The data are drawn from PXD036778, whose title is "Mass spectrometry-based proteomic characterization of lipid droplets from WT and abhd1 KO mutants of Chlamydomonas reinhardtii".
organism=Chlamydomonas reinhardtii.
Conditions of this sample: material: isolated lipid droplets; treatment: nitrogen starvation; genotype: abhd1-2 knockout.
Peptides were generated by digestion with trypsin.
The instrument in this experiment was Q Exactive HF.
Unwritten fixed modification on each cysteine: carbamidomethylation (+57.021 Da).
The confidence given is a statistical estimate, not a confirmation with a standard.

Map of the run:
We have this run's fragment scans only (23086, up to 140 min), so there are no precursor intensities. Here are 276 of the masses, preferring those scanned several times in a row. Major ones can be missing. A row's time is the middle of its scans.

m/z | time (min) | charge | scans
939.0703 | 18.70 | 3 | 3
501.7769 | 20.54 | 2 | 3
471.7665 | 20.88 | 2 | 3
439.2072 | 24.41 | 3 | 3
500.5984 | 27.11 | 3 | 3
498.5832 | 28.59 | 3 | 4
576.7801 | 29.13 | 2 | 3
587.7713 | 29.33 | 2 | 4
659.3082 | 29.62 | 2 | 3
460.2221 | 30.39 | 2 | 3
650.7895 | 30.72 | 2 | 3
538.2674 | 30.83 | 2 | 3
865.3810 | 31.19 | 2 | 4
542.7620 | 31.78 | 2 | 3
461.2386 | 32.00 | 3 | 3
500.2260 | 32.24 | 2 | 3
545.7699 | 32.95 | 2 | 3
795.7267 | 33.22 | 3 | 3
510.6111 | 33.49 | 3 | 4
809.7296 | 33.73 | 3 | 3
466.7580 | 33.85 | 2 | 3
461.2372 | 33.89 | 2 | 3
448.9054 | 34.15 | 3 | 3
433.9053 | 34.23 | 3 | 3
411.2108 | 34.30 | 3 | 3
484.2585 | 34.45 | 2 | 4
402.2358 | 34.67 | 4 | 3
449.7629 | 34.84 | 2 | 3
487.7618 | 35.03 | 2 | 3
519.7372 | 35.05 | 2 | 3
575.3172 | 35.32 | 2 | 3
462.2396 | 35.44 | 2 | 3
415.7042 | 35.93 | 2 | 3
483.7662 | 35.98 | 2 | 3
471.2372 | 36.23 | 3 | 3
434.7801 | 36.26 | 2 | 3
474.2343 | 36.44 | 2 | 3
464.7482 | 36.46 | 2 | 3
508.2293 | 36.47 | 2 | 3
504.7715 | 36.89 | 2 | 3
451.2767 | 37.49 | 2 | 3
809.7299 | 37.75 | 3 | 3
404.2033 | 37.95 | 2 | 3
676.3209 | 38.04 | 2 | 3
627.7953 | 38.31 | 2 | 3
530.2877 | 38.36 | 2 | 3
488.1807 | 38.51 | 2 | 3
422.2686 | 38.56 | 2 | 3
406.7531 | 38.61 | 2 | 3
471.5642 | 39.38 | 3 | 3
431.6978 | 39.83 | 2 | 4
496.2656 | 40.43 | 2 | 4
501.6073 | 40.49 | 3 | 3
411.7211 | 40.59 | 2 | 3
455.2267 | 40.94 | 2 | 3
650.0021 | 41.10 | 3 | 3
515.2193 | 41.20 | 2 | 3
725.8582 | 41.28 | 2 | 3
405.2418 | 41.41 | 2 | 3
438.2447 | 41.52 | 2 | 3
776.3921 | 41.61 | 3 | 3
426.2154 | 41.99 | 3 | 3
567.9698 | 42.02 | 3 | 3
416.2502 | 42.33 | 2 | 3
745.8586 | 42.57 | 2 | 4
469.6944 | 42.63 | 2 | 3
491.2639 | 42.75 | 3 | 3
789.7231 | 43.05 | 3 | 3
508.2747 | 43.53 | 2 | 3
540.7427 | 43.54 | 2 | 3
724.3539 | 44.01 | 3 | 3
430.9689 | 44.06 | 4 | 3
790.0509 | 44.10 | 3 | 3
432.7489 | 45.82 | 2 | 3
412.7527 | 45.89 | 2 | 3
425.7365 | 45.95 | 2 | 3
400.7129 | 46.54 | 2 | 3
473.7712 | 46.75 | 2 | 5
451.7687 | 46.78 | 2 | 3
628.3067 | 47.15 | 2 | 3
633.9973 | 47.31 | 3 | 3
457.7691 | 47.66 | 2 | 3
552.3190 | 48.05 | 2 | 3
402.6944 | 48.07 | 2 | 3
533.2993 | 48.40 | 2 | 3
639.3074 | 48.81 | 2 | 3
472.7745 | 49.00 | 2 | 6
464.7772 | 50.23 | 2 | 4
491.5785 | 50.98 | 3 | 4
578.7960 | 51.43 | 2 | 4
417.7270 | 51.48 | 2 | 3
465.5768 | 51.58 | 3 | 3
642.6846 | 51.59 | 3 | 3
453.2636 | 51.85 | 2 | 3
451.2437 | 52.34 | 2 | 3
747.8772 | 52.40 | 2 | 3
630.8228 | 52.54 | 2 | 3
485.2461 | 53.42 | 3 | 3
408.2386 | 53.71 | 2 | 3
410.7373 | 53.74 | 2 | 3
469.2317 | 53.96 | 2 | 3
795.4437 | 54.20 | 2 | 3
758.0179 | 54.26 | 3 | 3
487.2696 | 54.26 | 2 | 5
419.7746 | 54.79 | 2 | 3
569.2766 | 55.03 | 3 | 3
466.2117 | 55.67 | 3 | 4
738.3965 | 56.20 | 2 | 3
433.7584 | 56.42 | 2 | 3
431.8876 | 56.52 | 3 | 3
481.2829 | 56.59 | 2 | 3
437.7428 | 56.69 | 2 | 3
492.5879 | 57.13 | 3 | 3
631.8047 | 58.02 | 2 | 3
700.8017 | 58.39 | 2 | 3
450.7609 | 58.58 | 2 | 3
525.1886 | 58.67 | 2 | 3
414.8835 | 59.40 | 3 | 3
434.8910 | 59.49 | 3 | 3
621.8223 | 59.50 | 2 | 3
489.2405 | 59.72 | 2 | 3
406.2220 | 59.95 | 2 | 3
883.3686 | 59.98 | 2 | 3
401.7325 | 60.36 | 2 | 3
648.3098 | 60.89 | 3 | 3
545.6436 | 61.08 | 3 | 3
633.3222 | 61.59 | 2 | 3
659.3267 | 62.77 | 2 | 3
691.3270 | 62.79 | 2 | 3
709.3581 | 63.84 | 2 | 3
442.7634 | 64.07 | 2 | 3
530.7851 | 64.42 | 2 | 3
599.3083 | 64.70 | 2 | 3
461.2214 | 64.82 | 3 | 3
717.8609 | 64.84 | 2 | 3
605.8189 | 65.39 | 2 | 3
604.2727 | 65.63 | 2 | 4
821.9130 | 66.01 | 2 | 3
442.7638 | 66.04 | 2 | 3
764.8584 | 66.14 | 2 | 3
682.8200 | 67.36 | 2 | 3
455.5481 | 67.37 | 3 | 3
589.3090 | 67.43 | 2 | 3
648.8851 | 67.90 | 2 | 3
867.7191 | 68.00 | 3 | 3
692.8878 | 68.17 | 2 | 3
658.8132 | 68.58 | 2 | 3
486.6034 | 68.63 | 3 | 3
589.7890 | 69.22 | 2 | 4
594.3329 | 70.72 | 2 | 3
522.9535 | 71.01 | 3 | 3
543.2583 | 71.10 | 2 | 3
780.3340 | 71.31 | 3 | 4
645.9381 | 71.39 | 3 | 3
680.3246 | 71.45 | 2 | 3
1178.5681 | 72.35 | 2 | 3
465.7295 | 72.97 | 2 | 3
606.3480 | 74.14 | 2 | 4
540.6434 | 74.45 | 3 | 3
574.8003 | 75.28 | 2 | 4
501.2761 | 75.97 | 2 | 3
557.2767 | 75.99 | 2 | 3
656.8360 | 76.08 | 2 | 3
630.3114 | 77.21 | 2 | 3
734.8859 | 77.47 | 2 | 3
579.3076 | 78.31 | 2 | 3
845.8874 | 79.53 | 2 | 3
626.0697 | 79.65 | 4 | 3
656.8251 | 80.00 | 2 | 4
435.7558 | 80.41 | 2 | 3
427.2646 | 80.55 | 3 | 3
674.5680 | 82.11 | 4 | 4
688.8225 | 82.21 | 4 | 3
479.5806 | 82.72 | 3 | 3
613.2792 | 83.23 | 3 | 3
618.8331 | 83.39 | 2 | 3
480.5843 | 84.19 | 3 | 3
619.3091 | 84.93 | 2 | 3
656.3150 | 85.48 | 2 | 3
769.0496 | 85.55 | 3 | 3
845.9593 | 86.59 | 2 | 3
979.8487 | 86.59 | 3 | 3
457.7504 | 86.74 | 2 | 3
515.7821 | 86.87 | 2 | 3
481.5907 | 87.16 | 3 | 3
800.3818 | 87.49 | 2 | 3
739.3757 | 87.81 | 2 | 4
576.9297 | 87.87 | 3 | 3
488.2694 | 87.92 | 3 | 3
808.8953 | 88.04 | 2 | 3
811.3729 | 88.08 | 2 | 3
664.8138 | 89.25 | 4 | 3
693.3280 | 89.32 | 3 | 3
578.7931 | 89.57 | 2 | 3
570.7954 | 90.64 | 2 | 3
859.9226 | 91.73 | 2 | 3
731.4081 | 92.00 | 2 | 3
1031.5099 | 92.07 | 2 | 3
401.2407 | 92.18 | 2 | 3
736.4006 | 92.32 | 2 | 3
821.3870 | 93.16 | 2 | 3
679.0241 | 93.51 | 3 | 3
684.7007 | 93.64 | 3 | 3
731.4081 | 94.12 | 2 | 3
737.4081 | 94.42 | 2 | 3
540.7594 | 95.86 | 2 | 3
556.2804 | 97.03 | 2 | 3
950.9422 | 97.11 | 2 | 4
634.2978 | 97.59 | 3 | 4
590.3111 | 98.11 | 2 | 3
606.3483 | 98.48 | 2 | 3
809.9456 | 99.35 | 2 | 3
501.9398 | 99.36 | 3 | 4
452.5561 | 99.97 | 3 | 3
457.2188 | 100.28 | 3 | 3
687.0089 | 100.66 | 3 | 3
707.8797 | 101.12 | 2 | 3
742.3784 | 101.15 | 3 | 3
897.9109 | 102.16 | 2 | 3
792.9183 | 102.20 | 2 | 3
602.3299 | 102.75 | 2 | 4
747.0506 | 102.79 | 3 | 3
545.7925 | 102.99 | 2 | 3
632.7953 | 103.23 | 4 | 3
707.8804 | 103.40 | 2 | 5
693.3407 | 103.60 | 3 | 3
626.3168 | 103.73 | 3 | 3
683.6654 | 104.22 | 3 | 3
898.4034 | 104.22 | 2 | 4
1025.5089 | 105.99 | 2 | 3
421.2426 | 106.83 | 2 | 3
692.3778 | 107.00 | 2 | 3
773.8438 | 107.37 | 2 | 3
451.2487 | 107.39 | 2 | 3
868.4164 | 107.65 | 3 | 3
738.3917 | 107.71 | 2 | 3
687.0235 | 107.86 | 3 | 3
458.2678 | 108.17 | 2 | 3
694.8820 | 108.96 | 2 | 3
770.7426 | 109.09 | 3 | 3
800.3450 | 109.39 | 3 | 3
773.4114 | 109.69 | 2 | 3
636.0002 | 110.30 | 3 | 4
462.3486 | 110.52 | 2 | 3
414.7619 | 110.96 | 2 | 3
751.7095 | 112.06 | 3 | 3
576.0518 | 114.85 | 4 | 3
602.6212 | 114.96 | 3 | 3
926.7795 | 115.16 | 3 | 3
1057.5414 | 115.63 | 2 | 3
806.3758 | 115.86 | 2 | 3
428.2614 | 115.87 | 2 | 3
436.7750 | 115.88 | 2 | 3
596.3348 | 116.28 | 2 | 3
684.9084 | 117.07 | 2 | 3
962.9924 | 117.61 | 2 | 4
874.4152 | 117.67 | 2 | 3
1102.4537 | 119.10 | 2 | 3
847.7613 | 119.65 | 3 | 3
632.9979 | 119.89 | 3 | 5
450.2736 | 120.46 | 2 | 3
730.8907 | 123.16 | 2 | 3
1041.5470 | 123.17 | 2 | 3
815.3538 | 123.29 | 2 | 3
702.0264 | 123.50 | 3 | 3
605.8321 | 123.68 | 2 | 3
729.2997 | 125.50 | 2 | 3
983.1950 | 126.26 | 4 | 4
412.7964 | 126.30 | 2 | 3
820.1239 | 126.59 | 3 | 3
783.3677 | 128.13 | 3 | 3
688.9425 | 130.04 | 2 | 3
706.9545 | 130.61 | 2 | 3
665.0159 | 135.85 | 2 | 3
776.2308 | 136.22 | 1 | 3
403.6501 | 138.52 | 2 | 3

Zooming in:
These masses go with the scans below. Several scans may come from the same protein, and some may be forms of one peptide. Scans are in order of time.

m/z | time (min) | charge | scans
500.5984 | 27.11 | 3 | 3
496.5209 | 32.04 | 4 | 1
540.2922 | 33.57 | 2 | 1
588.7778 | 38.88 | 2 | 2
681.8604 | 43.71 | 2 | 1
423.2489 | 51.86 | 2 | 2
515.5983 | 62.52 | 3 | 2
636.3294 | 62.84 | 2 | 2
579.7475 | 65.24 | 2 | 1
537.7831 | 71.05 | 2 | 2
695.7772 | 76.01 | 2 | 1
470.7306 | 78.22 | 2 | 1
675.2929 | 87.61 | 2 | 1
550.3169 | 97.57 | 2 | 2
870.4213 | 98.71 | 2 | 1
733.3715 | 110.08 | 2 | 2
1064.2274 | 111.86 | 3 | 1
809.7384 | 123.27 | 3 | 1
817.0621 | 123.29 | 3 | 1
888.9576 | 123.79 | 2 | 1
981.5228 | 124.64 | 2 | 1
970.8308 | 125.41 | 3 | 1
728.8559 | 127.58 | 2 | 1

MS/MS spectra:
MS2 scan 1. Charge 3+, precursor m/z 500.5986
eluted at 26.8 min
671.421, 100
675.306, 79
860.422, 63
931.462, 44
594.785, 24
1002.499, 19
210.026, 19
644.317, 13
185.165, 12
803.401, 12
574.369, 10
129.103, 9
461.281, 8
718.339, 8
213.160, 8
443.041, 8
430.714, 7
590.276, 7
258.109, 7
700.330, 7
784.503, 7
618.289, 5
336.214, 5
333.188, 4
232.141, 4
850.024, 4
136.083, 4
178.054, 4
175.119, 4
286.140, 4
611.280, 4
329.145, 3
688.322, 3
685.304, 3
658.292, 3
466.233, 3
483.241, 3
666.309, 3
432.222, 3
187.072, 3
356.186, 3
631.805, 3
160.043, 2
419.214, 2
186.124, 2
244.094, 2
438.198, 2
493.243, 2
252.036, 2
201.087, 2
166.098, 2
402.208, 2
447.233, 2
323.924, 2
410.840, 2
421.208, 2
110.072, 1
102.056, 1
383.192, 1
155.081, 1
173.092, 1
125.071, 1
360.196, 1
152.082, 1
Marked peaks: 175.119 -> y1 +R | 232.141 -> y2 +G | 432.222 -> y4 +AE | 618.289 -> y6 +GE | 675.306 -> y7 +G | 803.401 -> y8 +K | 402.208 -> y8^2 | 860.422 -> y9 +G | 430.714 -> y9^2 | 931.462 -> y10 +A | 466.233 -> y10^2 | 1002.499 -> y11 +A | 594.785 -> y13^2 +GE | 644.317 -> y14^2 +V | 213.160 -> b2 +LV | 493.243 -> y11-NH3^2 | 185.165 -> a2 | 173.092 -> internal-EA-CO | 186.124 -> internal-GK | 187.072 -> internal-GE | 201.087 -> internal-EA | 244.094 -> internal-GGE | 258.109 -> internal-GEA | 286.140 -> internal-VGE | 329.145 -> internal-GEAA | 102.056 -> E immonium
Proposed sequence: LVVGEAAGKGGEAEGR
Probability correct: 0.99
From: Glycoside hydrolase (CHLRE_03g171050v5, A0A2K3DX29)
Probably mixed in: KTASSDQLPLKTGR/3 at m/z 501.28, with 333.188 -> y3 | 461.281 -> y4 | 574.369 -> y5 | 590.276 -> b6 | 671.421 -> y6 | 718.339 -> b7 | 784.503 -> y7

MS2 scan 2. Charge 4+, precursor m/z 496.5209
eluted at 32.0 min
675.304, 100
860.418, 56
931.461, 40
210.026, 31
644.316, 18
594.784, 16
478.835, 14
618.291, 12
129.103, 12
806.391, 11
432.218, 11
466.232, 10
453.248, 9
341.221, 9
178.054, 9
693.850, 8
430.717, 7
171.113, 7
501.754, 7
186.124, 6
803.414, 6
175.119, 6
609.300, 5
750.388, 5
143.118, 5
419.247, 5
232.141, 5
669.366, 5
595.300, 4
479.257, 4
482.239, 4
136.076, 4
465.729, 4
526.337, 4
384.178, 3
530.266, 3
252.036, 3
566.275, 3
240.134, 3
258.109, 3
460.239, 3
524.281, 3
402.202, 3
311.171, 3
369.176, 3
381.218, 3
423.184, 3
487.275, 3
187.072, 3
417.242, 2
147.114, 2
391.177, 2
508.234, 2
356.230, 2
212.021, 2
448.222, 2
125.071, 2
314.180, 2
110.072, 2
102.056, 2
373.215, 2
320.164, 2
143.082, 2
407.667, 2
Against scan 1, this peptide measures about 483.28 Da heavier. The peaks in common include scan 1's y8, y8^2, y9, y9^2, y10, y10^2, y13^2 and y14^2.
Marked peaks: 175.119 -> y1 +R | 232.141 -> y2 +G | 432.218 -> y4 +AE | 618.291 -> y6 +GE | 675.304 -> y7 +G | 803.414 -> y8 +K | 402.202 -> y8^2 | 860.418 -> y9 +G | 430.717 -> y9^2 | 931.461 -> y10 +A | 466.232 -> y10^2 | 501.754 -> y11^2 +A | 566.275 -> y12^2 +E | 594.784 -> y13^2 +G | 644.316 -> y14^2 +V | 693.850 -> y15^2 +V | 750.388 -> y16^2 +L | 171.113 -> b2 +VA | 143.118 -> a2 | 143.082 -> internal-AA | 186.124 -> internal-GK | 187.072 -> internal-GE | 258.109 -> internal-GEA | 356.230 -> internal-GGKL | 102.056 -> E immonium
Proposed sequence: VAAGGKLVVGEAAGKGGEAEGR
Probability correct: 0.99
From: Glycoside hydrolase (CHLRE_03g171050v5, A0A2K3DX29)

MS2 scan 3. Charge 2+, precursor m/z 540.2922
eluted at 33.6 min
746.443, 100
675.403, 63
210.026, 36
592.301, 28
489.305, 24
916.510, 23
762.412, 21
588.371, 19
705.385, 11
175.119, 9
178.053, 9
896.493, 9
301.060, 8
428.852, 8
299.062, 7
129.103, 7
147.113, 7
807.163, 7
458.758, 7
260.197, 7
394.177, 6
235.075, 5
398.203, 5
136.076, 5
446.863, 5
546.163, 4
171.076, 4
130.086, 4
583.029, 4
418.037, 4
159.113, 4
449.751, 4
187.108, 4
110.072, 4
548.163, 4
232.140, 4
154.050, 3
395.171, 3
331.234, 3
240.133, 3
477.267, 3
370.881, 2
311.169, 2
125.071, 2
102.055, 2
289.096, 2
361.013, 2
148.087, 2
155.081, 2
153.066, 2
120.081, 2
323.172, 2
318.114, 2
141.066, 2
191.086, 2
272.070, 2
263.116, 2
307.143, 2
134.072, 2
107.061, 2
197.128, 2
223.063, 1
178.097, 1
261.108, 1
Marked peaks: 147.113 -> y1 +K | 260.197 -> y2 +L | 331.234 -> y3 +A | 489.305 -> y5 +GT | 588.371 -> y6 +V | 675.403 -> y7 +S | 746.443 -> y8 +A | 187.108 -> b2 +VS | 129.103 -> y1-H2O | 130.086 -> y1-NH3 | 916.510 -> y10-CH4SO | 159.113 -> a2 | 235.075 -> internal-SM(ox)
Proposed sequence: VSM(ox)ASVGTALK
Probability correct: 0.99
From: Uncharacterized protein (CHLRE_10g425850v5, A8IC56)

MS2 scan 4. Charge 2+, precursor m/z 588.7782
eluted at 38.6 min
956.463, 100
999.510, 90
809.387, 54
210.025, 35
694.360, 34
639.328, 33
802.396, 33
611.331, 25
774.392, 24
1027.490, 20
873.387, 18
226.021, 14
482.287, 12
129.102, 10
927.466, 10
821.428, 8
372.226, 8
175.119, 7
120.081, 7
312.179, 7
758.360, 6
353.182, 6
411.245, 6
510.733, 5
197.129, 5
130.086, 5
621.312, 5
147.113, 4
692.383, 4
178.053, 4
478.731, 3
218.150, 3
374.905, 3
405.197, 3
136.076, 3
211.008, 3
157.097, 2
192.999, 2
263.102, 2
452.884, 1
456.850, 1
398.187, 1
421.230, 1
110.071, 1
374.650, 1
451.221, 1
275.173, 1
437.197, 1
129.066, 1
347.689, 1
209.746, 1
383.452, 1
Marked peaks: 175.119 -> y1 +R | 312.179 -> y2 +H | 411.245 -> y3 +V | 482.287 -> y4 +A | 611.331 -> y5 +E | 758.360 -> y6 +M(ox) | 873.387 -> y7 +D | 437.197 -> y7^2 | 510.733 -> y8^2 +F | 157.097 -> b2 +GV | 694.360 -> y6-CH4SO | 809.387 -> y7-CH4SO | 405.197 -> y7-CH4SO^2 | 956.463 -> y8-CH4SO | 478.731 -> y8-CH4SO^2 | 129.102 -> a2 | 110.071 -> H immonium | 120.081 -> F immonium
Proposed sequence: GVFDM(ox)EAVHR
Probability correct: 0.99
From: Glycoside hydrolase (CHLRE_03g171050v5, A0A2K3DX29)

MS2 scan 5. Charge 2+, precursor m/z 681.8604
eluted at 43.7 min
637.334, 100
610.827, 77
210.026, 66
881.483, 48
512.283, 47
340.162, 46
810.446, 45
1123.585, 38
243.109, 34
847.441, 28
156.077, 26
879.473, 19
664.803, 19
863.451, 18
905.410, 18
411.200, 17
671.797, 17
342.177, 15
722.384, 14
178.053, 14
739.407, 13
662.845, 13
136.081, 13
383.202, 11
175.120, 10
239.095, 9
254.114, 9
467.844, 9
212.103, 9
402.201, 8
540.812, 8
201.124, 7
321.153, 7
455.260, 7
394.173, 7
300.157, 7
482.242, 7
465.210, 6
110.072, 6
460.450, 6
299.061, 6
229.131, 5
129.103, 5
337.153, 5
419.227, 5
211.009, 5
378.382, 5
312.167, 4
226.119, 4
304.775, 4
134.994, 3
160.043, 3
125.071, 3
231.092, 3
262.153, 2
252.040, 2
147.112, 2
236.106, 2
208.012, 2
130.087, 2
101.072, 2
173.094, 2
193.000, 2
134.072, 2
Marked peaks: 156.077 -> y1 +H | 243.109 -> y2 +S | 342.177 -> y3 +V | 455.260 -> y4 +L | 512.283 -> y5 +G | 739.407 -> y7 +QV | 810.446 -> y8 +A | 881.483 -> y9 +A | 1123.585 -> y12 +GGQ | 610.827 -> y13^2 +P | 722.384 -> y7-NH3 | 637.334 -> y14-H2O^2 | 125.071 -> b2-H2O | 465.210 -> b6-NH3 | 212.103 -> internal-PGG | 226.119 -> internal-APG | 340.162 -> internal-PGGQ | 411.200 -> internal-PGGQA | 101.072 -> Q immonium | 110.072 -> H immonium
Proposed sequence: AAPGGQAAQVGLVSH
Probability correct: 0.99
From: Glycoside hydrolase (CHLRE_03g171050v5, A0A2K3DX29)

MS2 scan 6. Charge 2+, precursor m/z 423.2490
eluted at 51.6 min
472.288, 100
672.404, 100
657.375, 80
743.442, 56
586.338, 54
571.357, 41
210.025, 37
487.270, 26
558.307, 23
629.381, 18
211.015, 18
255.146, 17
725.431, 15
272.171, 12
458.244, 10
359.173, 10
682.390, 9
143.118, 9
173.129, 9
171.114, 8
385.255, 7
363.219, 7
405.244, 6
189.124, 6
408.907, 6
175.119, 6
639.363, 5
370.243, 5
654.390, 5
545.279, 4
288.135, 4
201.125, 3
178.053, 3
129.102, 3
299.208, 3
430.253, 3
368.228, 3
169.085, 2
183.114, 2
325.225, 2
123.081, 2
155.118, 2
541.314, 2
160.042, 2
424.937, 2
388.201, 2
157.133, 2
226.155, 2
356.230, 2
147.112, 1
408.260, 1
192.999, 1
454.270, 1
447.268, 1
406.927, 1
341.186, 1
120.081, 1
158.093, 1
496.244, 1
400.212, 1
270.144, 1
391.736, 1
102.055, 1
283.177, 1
Marked peaks: 189.124 -> y2 +IG | 299.208 -> b3 +KAV | 356.230 -> b4 +G | 487.270 -> b5 +M | 586.338 -> b6 +V | 657.375 -> b7 +A | 171.114 -> y2-H2O | 183.114 -> b2-NH3 | 639.363 -> b7-H2O | 629.381 -> a7 | 359.173 -> internal-AVGM
Proposed sequence: KAVGMVAIG
Probability correct: 0.99
From: Glycoside hydrolase (CHLRE_03g171050v5, A0A2K3DX29)

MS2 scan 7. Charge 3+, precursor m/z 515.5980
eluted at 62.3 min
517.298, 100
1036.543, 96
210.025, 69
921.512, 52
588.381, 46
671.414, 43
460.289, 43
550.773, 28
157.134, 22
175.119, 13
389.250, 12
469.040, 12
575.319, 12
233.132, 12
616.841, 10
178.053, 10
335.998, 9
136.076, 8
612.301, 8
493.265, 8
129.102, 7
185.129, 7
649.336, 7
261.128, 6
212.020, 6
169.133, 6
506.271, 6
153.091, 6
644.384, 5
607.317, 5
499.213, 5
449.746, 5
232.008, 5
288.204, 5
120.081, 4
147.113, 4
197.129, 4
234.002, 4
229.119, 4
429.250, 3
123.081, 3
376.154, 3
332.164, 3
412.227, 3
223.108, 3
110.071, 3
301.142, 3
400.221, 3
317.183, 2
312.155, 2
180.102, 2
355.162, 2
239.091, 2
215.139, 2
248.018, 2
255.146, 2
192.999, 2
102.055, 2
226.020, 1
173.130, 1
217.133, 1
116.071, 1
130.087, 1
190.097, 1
Marked peaks: 175.119 -> y1 +R | 288.204 -> y2 +L | 389.250 -> y3 +T | 460.289 -> y4 +A | 588.381 -> y5 +K | 449.746 -> y7^2 +YM(ox) | 493.265 -> y8^2 +S | 550.773 -> y9^2 +D | 607.317 -> y10^2 +I | 185.129 -> b2 +AL | 332.164 -> b3 +M(ox) | 921.512 -> y8-CH4SO | 1036.543 -> y9-CH4SO | 575.319 -> y10-CH4SO^2 | 157.134 -> a2 | 376.154 -> internal-M(ox)ID | 136.076 -> Y immonium
Proposed sequence: ALM(ox)IDSYM(ox)KATLR
Probability correct: 0.99
From: Glycoside hydrolase (CHLRE_03g171050v5, A0A2K3DX29)

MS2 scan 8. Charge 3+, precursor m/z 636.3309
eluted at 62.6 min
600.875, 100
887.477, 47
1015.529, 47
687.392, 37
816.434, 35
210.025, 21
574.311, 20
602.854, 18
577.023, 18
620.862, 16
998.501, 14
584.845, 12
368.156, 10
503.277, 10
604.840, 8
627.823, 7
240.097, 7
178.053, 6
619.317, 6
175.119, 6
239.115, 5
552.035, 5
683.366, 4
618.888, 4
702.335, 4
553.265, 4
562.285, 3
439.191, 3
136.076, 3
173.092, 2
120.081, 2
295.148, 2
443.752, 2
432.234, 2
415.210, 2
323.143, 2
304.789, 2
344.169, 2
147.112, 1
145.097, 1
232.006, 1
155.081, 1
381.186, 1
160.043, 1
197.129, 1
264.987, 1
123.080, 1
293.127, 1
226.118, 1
Marked peaks: no ion series assigned
Proposed sequence: none found
Seems to contain ions of: QQQAELAAAWR/2 at m/z 636.33, with 175.119 -> y1 | 432.234 -> y3 | 574.311 -> y5 | 687.392 -> y6 | 816.434 -> y7 | 887.477 -> y8 | 1015.529 -> y9

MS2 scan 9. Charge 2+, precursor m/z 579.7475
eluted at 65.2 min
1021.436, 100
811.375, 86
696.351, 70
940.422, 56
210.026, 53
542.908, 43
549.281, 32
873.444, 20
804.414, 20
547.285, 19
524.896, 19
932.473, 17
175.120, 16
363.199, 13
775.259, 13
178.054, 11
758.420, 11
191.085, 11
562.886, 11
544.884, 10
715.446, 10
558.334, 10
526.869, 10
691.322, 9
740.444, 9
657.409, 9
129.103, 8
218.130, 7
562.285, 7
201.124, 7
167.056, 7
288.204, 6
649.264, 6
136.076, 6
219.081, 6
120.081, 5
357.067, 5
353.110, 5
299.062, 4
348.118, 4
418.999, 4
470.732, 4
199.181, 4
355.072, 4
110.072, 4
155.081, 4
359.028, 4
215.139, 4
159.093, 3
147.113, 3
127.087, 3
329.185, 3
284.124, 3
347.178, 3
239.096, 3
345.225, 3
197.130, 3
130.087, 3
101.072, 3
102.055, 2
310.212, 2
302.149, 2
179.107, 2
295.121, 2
Marked peaks: 175.120 -> y1 +R | 363.199 -> y3 +ST | 549.281 -> y4 +W | 696.351 -> y5 +F | 811.375 -> y6 +D | 940.422 -> y7 +E | 219.081 -> b2 +M(ox)A | 155.081 -> b2-CH4SO | 284.124 -> b3-CH4SO | 191.085 -> a2 | 102.055 -> E immonium | 120.081 -> F immonium | 159.093 -> W immonium
Proposed sequence: M(ox)AEDFWSTR
Probability correct: 0.99
From: ABC transporter, multidrug resistance associated protein (CHLRE_02g097800v5, A0A2K3E226)

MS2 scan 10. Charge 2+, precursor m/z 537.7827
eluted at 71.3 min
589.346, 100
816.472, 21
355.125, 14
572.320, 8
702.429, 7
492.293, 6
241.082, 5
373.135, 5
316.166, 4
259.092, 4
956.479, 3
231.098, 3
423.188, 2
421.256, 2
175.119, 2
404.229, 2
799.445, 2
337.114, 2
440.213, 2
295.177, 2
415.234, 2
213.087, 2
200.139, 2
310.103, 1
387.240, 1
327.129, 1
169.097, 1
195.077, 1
Marked peaks: 175.119 -> y1 +R | 421.256 -> y3 +FV | 492.293 -> y4 +A | 589.346 -> y5 +P | 295.177 -> y5^2 | 702.429 -> y6 +I | 816.472 -> y7 +N | 259.092 -> b2 +EE | 373.135 -> b3 +N | 404.229 -> y3-NH3 | 572.320 -> y5-NH3 | 799.445 -> y7-NH3 | 241.082 -> b2-H2O | 355.125 -> b3-H2O | 231.098 -> a2 | 169.097 -> internal-PA | 316.166 -> internal-PAF | 415.234 -> internal-PAFV
Proposed sequence: EENIPAFVR
Probability correct: 0.99
From: Glycoside hydrolase (CHLRE_03g171050v5, A0A2K3DX29)

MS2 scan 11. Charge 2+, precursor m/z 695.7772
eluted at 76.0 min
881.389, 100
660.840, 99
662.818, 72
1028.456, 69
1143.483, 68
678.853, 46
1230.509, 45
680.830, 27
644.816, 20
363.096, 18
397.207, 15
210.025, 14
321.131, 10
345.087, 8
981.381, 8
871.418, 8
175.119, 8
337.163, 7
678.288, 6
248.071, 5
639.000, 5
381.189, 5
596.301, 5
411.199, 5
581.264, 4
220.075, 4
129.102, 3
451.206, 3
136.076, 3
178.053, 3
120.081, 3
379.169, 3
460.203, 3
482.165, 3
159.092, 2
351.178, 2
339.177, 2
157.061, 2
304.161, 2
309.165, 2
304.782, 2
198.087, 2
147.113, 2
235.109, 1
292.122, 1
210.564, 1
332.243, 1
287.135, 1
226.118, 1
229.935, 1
Marked peaks: 175.119 -> y1 +R | 304.161 -> y2 +E | 581.264 -> y4 +NY | 881.389 -> y6 +WN | 1028.456 -> y7 +F | 1143.483 -> y8 +D | 1230.509 -> y9 +S | 248.071 -> b2 +CS | 363.096 -> b3 +D | 287.135 -> y2-NH3 | 678.288 -> y5-NH3 | 345.087 -> b3-H2O | 220.075 -> a2 | 120.081 -> F immonium | 136.076 -> Y immonium | 159.092 -> W immonium
Proposed sequence: CSDFWNNYER
Probability correct: 0.99
From: Glycoside hydrolase (CHLRE_03g171050v5, A0A2K3DX29)

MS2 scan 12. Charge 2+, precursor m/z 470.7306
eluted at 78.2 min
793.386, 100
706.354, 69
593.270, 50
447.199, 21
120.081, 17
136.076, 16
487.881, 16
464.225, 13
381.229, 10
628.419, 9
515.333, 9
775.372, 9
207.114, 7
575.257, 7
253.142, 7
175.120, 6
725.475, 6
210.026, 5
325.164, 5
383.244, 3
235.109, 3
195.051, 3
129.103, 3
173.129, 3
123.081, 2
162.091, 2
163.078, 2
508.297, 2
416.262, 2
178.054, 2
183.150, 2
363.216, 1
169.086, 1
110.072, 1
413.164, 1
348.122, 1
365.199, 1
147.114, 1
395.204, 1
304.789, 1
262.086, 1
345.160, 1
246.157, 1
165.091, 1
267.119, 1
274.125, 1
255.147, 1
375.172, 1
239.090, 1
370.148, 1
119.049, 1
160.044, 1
Marked peaks: 175.120 -> y1 +R | 246.157 -> y2 +A | 464.225 -> y3 +W(diox) | 593.270 -> y4 +E | 706.354 -> y5 +I | 793.386 -> y6 +S | 235.109 -> b2 +FS | 447.199 -> y3-NH3 | 575.257 -> y4-H2O | 775.372 -> y6-H2O | 207.114 -> a2 | 348.122 -> internal-EW(diox) | 120.081 -> F immonium
Proposed sequence: FSIEW(diox)AR
Probability correct: 0.90
From: Glycoside hydrolase (CHLRE_03g171050v5, A0A2K3DX29)

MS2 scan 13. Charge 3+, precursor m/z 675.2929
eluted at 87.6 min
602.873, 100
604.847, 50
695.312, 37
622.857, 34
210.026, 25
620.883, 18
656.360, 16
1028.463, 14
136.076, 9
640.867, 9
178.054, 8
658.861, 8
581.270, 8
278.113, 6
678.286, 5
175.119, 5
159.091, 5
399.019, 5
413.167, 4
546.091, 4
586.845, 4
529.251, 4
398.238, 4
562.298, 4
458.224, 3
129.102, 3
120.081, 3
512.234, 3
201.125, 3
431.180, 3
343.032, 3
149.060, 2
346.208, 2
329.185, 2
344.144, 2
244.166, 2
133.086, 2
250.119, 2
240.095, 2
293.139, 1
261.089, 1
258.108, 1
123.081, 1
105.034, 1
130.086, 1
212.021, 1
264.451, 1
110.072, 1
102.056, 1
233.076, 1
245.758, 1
Compared with scan 11, this peptide measures about 633.32 Da heavier. Shared peaks include that scan's y1, y4 and y7.
Marked peaks: 175.119 -> y1 +R | 581.270 -> y4 +NYE | 695.312 -> y5 +N | 1028.463 -> y7 +FW | 278.113 -> b2 +YN | 678.286 -> y5-NH3 | 261.089 -> b2-NH3 | 250.119 -> a2 | 102.056 -> E immonium | 120.081 -> F immonium | 136.076 -> Y immonium | 159.091 -> W immonium
Proposed sequence: YNIDKCSDFWNNYER
Probability correct: 0.90
From: Glycoside hydrolase (CHLRE_03g171050v5, A0A2K3DX29)

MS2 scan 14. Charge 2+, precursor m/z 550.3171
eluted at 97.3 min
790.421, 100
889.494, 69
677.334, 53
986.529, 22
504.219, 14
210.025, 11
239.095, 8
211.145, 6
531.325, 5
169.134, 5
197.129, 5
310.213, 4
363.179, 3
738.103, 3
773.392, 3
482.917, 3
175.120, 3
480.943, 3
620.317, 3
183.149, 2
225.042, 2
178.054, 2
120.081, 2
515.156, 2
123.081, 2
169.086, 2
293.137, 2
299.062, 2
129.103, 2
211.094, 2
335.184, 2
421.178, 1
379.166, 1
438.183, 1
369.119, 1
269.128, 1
Marked peaks: 175.120 -> y1 +R | 620.317 -> y4 +VW(diox)Q | 677.334 -> y5 +G | 790.421 -> y6 +L | 889.494 -> y7 +V | 211.145 -> b2 +LP | 310.213 -> b3 +V | 504.219 -> y3-NH3 | 773.392 -> y6-NH3 | 183.149 -> a2 | 169.134 -> internal-PV-CO | 197.129 -> internal-PV
Proposed sequence: LPVLGVW(diox)QR
Probability correct: 0.85
From: Glycoside hydrolase (CHLRE_03g171050v5, A0A2K3DX29)

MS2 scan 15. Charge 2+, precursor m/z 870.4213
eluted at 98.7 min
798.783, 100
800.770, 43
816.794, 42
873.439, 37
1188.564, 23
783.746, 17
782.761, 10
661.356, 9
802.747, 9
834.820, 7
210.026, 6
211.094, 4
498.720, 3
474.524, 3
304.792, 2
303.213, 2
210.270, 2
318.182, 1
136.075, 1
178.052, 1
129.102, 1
Marked peaks: 303.213 -> y2 +RK | 661.356 -> y6 | 873.439 -> y8 +PD | 1188.564 -> y10 +WE | 318.182 -> b3 +FGL | 129.102 -> y1-H2O | 136.075 -> Y immonium
Proposed sequence: FGLYAWEPDGSVDRK
Probability correct: 0.90
From: Glycoside hydrolase (CHLRE_03g171050v5, A0A2K3DX29)

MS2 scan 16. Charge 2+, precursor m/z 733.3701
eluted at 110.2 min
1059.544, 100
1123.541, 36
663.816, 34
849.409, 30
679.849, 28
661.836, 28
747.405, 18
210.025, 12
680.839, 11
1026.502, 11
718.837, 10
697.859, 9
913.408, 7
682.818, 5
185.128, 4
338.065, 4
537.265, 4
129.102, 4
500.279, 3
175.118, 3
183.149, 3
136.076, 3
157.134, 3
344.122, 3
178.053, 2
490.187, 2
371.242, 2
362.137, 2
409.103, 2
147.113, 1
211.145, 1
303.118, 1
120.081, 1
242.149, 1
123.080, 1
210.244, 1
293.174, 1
Marked peaks: 175.118 -> y1 +R | 913.408 -> y7 | 1026.502 -> y8 +L | 1123.541 -> y9 +P | 697.859 -> y12^2 +LGT | 185.128 -> b2 +AL | 242.149 -> b3 +G | 371.242 -> y3-CH4SO | 500.279 -> y4-CH4SO | 849.409 -> y7-CH4SO | 1059.544 -> y9-CH4SO | 157.134 -> a2 | 120.081 -> F immonium
Proposed sequence: ALGTPLSFDELM(ox)R
Probability correct: 0.99
From: AAA+ ATPase domain-containing protein (CHLRE_07g352350v5, A0A2K3DLF7)

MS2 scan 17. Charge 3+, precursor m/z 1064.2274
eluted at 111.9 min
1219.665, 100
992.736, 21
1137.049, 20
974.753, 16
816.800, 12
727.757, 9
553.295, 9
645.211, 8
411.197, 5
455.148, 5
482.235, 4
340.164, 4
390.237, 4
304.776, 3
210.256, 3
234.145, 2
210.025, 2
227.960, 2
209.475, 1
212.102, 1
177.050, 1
Marked peaks: 234.145 -> y2 +SK | 390.237 -> y4 +GV | 553.295 -> y5 +Y | 1219.665 -> y12 | 482.235 -> b6 | 212.102 -> internal-PGG | 340.164 -> internal-PGGQ | 411.197 -> internal-PGGQA
Proposed sequence: AAPGGQAAQVGLVSHHITFEPQGTGILYGVSK
Probability correct: 0.60
From: Glycoside hydrolase (CHLRE_03g171050v5, A0A2K3DX29), if the peptide is right

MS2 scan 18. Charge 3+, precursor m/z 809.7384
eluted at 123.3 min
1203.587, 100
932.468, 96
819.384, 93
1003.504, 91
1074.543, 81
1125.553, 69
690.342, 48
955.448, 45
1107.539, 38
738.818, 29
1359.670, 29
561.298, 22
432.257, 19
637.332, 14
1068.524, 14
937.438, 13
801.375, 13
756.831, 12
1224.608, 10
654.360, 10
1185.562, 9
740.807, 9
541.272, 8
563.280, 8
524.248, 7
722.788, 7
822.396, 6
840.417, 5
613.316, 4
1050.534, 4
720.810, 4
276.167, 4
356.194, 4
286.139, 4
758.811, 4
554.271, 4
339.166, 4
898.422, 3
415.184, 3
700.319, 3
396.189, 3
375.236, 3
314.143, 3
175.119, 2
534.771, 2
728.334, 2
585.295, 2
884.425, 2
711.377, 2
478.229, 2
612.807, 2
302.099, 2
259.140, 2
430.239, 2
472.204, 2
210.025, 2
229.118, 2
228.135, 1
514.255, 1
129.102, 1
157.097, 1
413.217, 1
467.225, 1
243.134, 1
Marked peaks: 175.119 -> y1 +R | 276.167 -> y2 +T | 375.236 -> y3 +V | 432.257 -> y4 +G | 561.298 -> y5 +E | 690.342 -> y6 +E | 819.384 -> y7 +E | 932.468 -> y8 +L | 1003.504 -> y9 +A | 1074.543 -> y10 +A | 1203.587 -> y11 +E | 1359.670 -> y13 +GV | 228.135 -> b2 +QV | 356.194 -> b3 +Q | 413.217 -> b4 +G | 541.272 -> b5 +Q | 654.360 -> b6 +L | 711.377 -> b7 +G | 840.417 -> b8 +E | 955.448 -> b9 +D | 1068.524 -> b10 +L | 1125.553 -> b11 +G | 1224.608 -> b12 +V | 259.140 -> y2-NH3 | 801.375 -> y7-H2O | 1185.562 -> y11-H2O | 339.166 -> b3-NH3 | 396.189 -> b4-NH3 | 524.248 -> b5-NH3 | 637.332 -> b6-NH3 | 937.438 -> b9-H2O | 1050.534 -> b10-H2O | 1107.539 -> b11-H2O | 129.102 -> internal-GV-CO | 157.097 -> internal-GV | 229.118 -> internal-DL | 243.134 -> internal-LE | 286.139 -> internal-DLG | 302.099 -> internal-GED | 314.143 -> internal-QGQ | 415.184 -> internal-LGED
Proposed sequence: QVQGQLGEDLGVEAALEEEGVTR
Probability correct: 0.99
From: Glycoside hydrolase (CHLRE_03g171050v5, A0A2K3DX29)

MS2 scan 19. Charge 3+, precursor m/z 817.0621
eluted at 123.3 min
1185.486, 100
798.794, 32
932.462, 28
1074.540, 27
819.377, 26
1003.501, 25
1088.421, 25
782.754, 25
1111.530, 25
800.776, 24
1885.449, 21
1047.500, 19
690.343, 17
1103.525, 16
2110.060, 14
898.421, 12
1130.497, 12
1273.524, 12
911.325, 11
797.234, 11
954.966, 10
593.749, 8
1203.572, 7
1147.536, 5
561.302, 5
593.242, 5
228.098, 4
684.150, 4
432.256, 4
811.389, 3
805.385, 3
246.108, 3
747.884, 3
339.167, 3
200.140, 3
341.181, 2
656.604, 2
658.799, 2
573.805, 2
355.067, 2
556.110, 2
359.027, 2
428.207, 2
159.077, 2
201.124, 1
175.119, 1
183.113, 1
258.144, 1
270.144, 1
Against scan 18, this peptide measures about 21.97 Da heavier. The peaks in common include that scan's y4, y5, y6, y7, y8, y9, y10 and y11. Moved by the same mass: that scan's b11 to 1147.536.
Marked peaks: 175.119 -> y1 +R | 432.256 -> y4 +GVT | 561.302 -> y5 +E | 690.343 -> y6 +E | 819.377 -> y7 +E | 932.462 -> y8 +L | 1003.501 -> y9 +A | 1074.540 -> y10 +A | 1203.572 -> y11 +E | 805.385 -> y15^2 | 898.421 -> y17^2 +GE | 954.966 -> y18^2 +L | 1047.500 -> y20^2 +GQ | 1111.530 -> y21^2 +Q | 1147.536 -> b11 | 339.167 -> b3-NH3 | 1130.497 -> b11-NH3 | 200.140 -> a2 | 811.389 -> p-NH3^3 | 183.113 -> internal-VT-H2O | 201.124 -> internal-VT | 258.144 -> internal-GVT
Proposed sequence: QVQGQLGEDLGVEAALEEEGVTR + a sodium ion in place of a proton (+21.982 Da) (site open)
Probability correct: 0.90
From: Glycoside hydrolase (CHLRE_03g171050v5, A0A2K3DX29)

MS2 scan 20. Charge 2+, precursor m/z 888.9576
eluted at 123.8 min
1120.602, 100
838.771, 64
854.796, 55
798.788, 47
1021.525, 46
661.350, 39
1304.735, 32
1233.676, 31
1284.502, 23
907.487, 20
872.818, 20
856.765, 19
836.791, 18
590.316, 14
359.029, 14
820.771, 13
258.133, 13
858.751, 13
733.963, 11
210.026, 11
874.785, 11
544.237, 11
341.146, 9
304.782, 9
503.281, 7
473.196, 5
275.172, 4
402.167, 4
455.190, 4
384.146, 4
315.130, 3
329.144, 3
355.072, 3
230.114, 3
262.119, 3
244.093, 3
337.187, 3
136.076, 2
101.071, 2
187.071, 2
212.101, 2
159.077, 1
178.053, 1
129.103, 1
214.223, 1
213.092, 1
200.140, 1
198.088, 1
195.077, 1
Marked peaks: 275.172 -> y2 +QK | 503.281 -> y4 +DI | 590.316 -> y5 +S | 661.350 -> y6 +A | 907.487 -> y8 +FV | 1021.525 -> y9 +N | 1120.602 -> y10 +V | 1233.676 -> y11 +I | 1304.735 -> y12 +A | 187.071 -> b2 +AD | 315.130 -> b3 +Q | 402.167 -> b4 +S | 473.196 -> b5 +A | 544.237 -> b6 +A | 129.103 -> y1-H2O | 384.146 -> b4-H2O | 455.190 -> b5-H2O | 159.077 -> a2 | 212.101 -> internal-SAA-H2O | 230.114 -> internal-SAA | 244.093 -> internal-DQ | 262.119 -> internal-NF | 101.071 -> Q immonium
Proposed sequence: ADQSAAIVNFVASDIQK
Probability correct: 0.99
From: ABC transporter, multidrug resistance associated protein (CHLRE_02g097800v5, A0A2K3E226)

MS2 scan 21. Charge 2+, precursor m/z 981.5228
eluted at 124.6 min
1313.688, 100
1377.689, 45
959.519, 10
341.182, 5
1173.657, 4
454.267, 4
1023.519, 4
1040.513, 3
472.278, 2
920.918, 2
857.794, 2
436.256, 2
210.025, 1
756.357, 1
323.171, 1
Marked peaks: 1023.519 -> y9 | 1377.689 -> y12 +PQE | 472.278 -> b5 | 1313.688 -> y12-CH4SO | 341.182 -> b4-H2O | 454.267 -> b5-H2O
Proposed sequence: TGLSIIPQEPVM(ox)FTGTVR
Probability correct: 0.60
From: ABC transporter, multidrug resistance associated protein (CHLRE_02g097800v5, A0A2K3E226), if the peptide is right

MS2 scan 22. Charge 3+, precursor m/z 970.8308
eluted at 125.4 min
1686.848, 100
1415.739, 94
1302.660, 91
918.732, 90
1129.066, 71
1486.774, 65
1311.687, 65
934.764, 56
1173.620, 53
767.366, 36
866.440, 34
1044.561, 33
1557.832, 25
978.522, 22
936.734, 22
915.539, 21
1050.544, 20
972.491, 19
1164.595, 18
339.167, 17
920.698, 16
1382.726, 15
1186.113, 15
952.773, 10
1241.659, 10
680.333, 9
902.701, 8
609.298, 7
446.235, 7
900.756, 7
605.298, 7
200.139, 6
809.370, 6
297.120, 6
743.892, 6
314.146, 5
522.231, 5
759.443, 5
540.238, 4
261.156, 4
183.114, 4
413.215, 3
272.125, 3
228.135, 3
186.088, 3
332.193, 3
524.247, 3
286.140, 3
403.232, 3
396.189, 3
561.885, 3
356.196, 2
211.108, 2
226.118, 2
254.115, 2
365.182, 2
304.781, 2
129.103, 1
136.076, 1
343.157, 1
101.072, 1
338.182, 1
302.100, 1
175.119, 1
Against scan 18, this peptide measures about 483.28 Da heavier. Recurring here: that scan's b2, b3 and b4. Shifted by that mass: that scan's y2 to 759.443 (y8 here), y4 to 915.539 (y10 here), y5 to 1044.561 (y11 here), y6 to 1173.620 (y12 here), y7 to 1302.660 (y13 here).
Marked peaks: 261.156 -> y3 +GGK | 332.193 -> y4 +A | 403.232 -> y5 +A | 759.443 -> y8 +TRV | 915.539 -> y10 +GV | 1044.561 -> y11 +E | 1173.620 -> y12 +E | 1302.660 -> y13 +E | 1415.739 -> y14 +L | 1486.774 -> y15 +A | 743.892 -> y15^2 | 1557.832 -> y16 +A | 1686.848 -> y17 +E | 978.522 -> y20^2 +LGV | 1129.066 -> y23^2 +GED | 228.135 -> b2 +QV | 356.196 -> b3 +Q | 413.215 -> b4 +G | 129.103 -> y1-H2O | 1382.726 -> y28-H2O^2 | 211.108 -> b2-NH3 | 338.182 -> b3-H2O | 339.167 -> b3-NH3 | 396.189 -> b4-NH3 | 524.247 -> b5-NH3 | 101.072 -> a1 | 200.139 -> a2 | 186.088 -> internal-QG | 286.140 -> internal-DLG | 302.100 -> internal-GED | 314.146 -> internal-QGQ
Proposed sequence: QVQGQLGEDLGVEAALEEEGVTRVAAGGK
Probability correct: 0.99
From: Glycoside hydrolase (CHLRE_03g171050v5, A0A2K3DX29)
Probably mixed in: EAAANTAFNAIVSAYNANK/2 at m/z 970.48, with 272.125 -> b3 | 446.235 -> y4 | 609.298 -> y5 | 680.333 -> y6 | 767.366 -> y7 | 866.440 -> y8 | 1164.595 -> y11

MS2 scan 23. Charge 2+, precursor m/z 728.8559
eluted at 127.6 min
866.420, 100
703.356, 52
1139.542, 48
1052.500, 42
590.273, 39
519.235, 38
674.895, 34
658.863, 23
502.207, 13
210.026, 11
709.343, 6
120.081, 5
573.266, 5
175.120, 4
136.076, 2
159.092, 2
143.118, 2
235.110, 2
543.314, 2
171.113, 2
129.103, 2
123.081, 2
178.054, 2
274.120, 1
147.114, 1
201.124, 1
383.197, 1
Marked peaks: 175.120 -> y1 +R | 519.235 -> y4 +PSC | 590.273 -> y5 +A | 703.356 -> y6 +L | 866.420 -> y7 +Y | 1052.500 -> y8 +W | 1139.542 -> y9 +S | 171.113 -> b2 +GI | 502.207 -> y4-NH3 | 143.118 -> a2 | 235.110 -> internal-FS | 274.120 -> internal-SW | 120.081 -> F immonium | 136.076 -> Y immonium | 159.092 -> W immonium
Proposed sequence: GIFSWYLAPSCR
Probability correct: 0.99
From: Glycoside hydrolase (CHLRE_03g171050v5, A0A2K3DX29)

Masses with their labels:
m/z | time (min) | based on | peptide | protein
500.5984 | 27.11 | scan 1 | LVVGEAAGKGGEAEGR | Glycoside hydrolase (A0A2K3DX29)
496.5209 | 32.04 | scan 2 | VAAGGKLVVGEAAGKGGEAEGR | Glycoside hydrolase (A0A2K3DX29)
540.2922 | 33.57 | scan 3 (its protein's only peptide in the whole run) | VSM(ox)ASVGTALK | Uncharacterized protein (A8IC56) (rests on one peptide)
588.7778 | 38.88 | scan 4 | GVFDM(ox)EAVHR | Glycoside hydrolase (A0A2K3DX29)
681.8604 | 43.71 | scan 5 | AAPGGQAAQVGLVSH | Glycoside hydrolase (A0A2K3DX29)
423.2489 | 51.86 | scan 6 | KAVGMVAIG | Glycoside hydrolase (A0A2K3DX29)
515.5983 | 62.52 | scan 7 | ALM(ox)IDSYM(ox)KATLR | Glycoside hydrolase (A0A2K3DX29)
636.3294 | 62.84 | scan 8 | unlabelled | -
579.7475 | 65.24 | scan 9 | M(ox)AEDFWSTR | ABC transporter, multidrug resistance associated protein (A0A2K3E226)
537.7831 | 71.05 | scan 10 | EENIPAFVR | Glycoside hydrolase (A0A2K3DX29)
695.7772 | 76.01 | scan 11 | CSDFWNNYER | Glycoside hydrolase (A0A2K3DX29)
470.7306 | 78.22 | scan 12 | FSIEW(diox)AR | Glycoside hydrolase (A0A2K3DX29)
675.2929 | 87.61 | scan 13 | YNIDKCSDFWNNYER | Glycoside hydrolase (A0A2K3DX29)
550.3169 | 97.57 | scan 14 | LPVLGVW(diox)QR | Glycoside hydrolase (A0A2K3DX29)
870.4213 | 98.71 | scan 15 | FGLYAWEPDGSVDRK | Glycoside hydrolase (A0A2K3DX29)
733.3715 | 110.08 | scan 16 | ALGTPLSFDELM(ox)R | AAA+ ATPase domain-containing protein (A0A2K3DLF7)
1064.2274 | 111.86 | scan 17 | AAPGGQAAQVGLVSHHITFEPQGTGILYGVSK (uncertain) | Glycoside hydrolase (A0A2K3DX29), if the peptide is right
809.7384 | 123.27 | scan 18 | QVQGQLGEDLGVEAALEEEGVTR | Glycoside hydrolase (A0A2K3DX29)
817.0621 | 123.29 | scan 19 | QVQGQLGEDLGVEAALEEEGVTR with a sodium ion in place of a proton (+21.982 Da); the site is not settled | Glycoside hydrolase (A0A2K3DX29)
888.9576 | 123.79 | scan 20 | ADQSAAIVNFVASDIQK | ABC transporter, multidrug resistance associated protein (A0A2K3E226)
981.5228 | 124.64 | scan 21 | TGLSIIPQEPVM(ox)FTGTVR (uncertain) | ABC transporter, multidrug resistance associated protein (A0A2K3E226), if the peptide is right
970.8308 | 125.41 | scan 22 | QVQGQLGEDLGVEAALEEEGVTRVAAGGK | Glycoside hydrolase (A0A2K3DX29)
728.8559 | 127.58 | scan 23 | GIFSWYLAPSCR | Glycoside hydrolase (A0A2K3DX29)

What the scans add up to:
- Scans 1, 2, 4, 5, 6, 7, 10, 11, 12, 13, 14, 15, 18, 19, 22 and 23: 15 peptides of Glycoside hydrolase (CHLRE_03g171050v5, A0A2K3DX29). These scans cover residues 64-78, 93-99, 105-114, 151-159, 225-239, 284-292, 313-324, 371-383, 413-427 and 455-508 of its 508 residues. Scan 17 may belong here too.
- Scans 9 and 20: 2 peptides of ABC transporter, multidrug resistance associated protein (CHLRE_02g097800v5, A0A2K3E226). These scans cover residues 195-211 and 1310-1318 of its 1325 residues. Scan 21 may belong here too.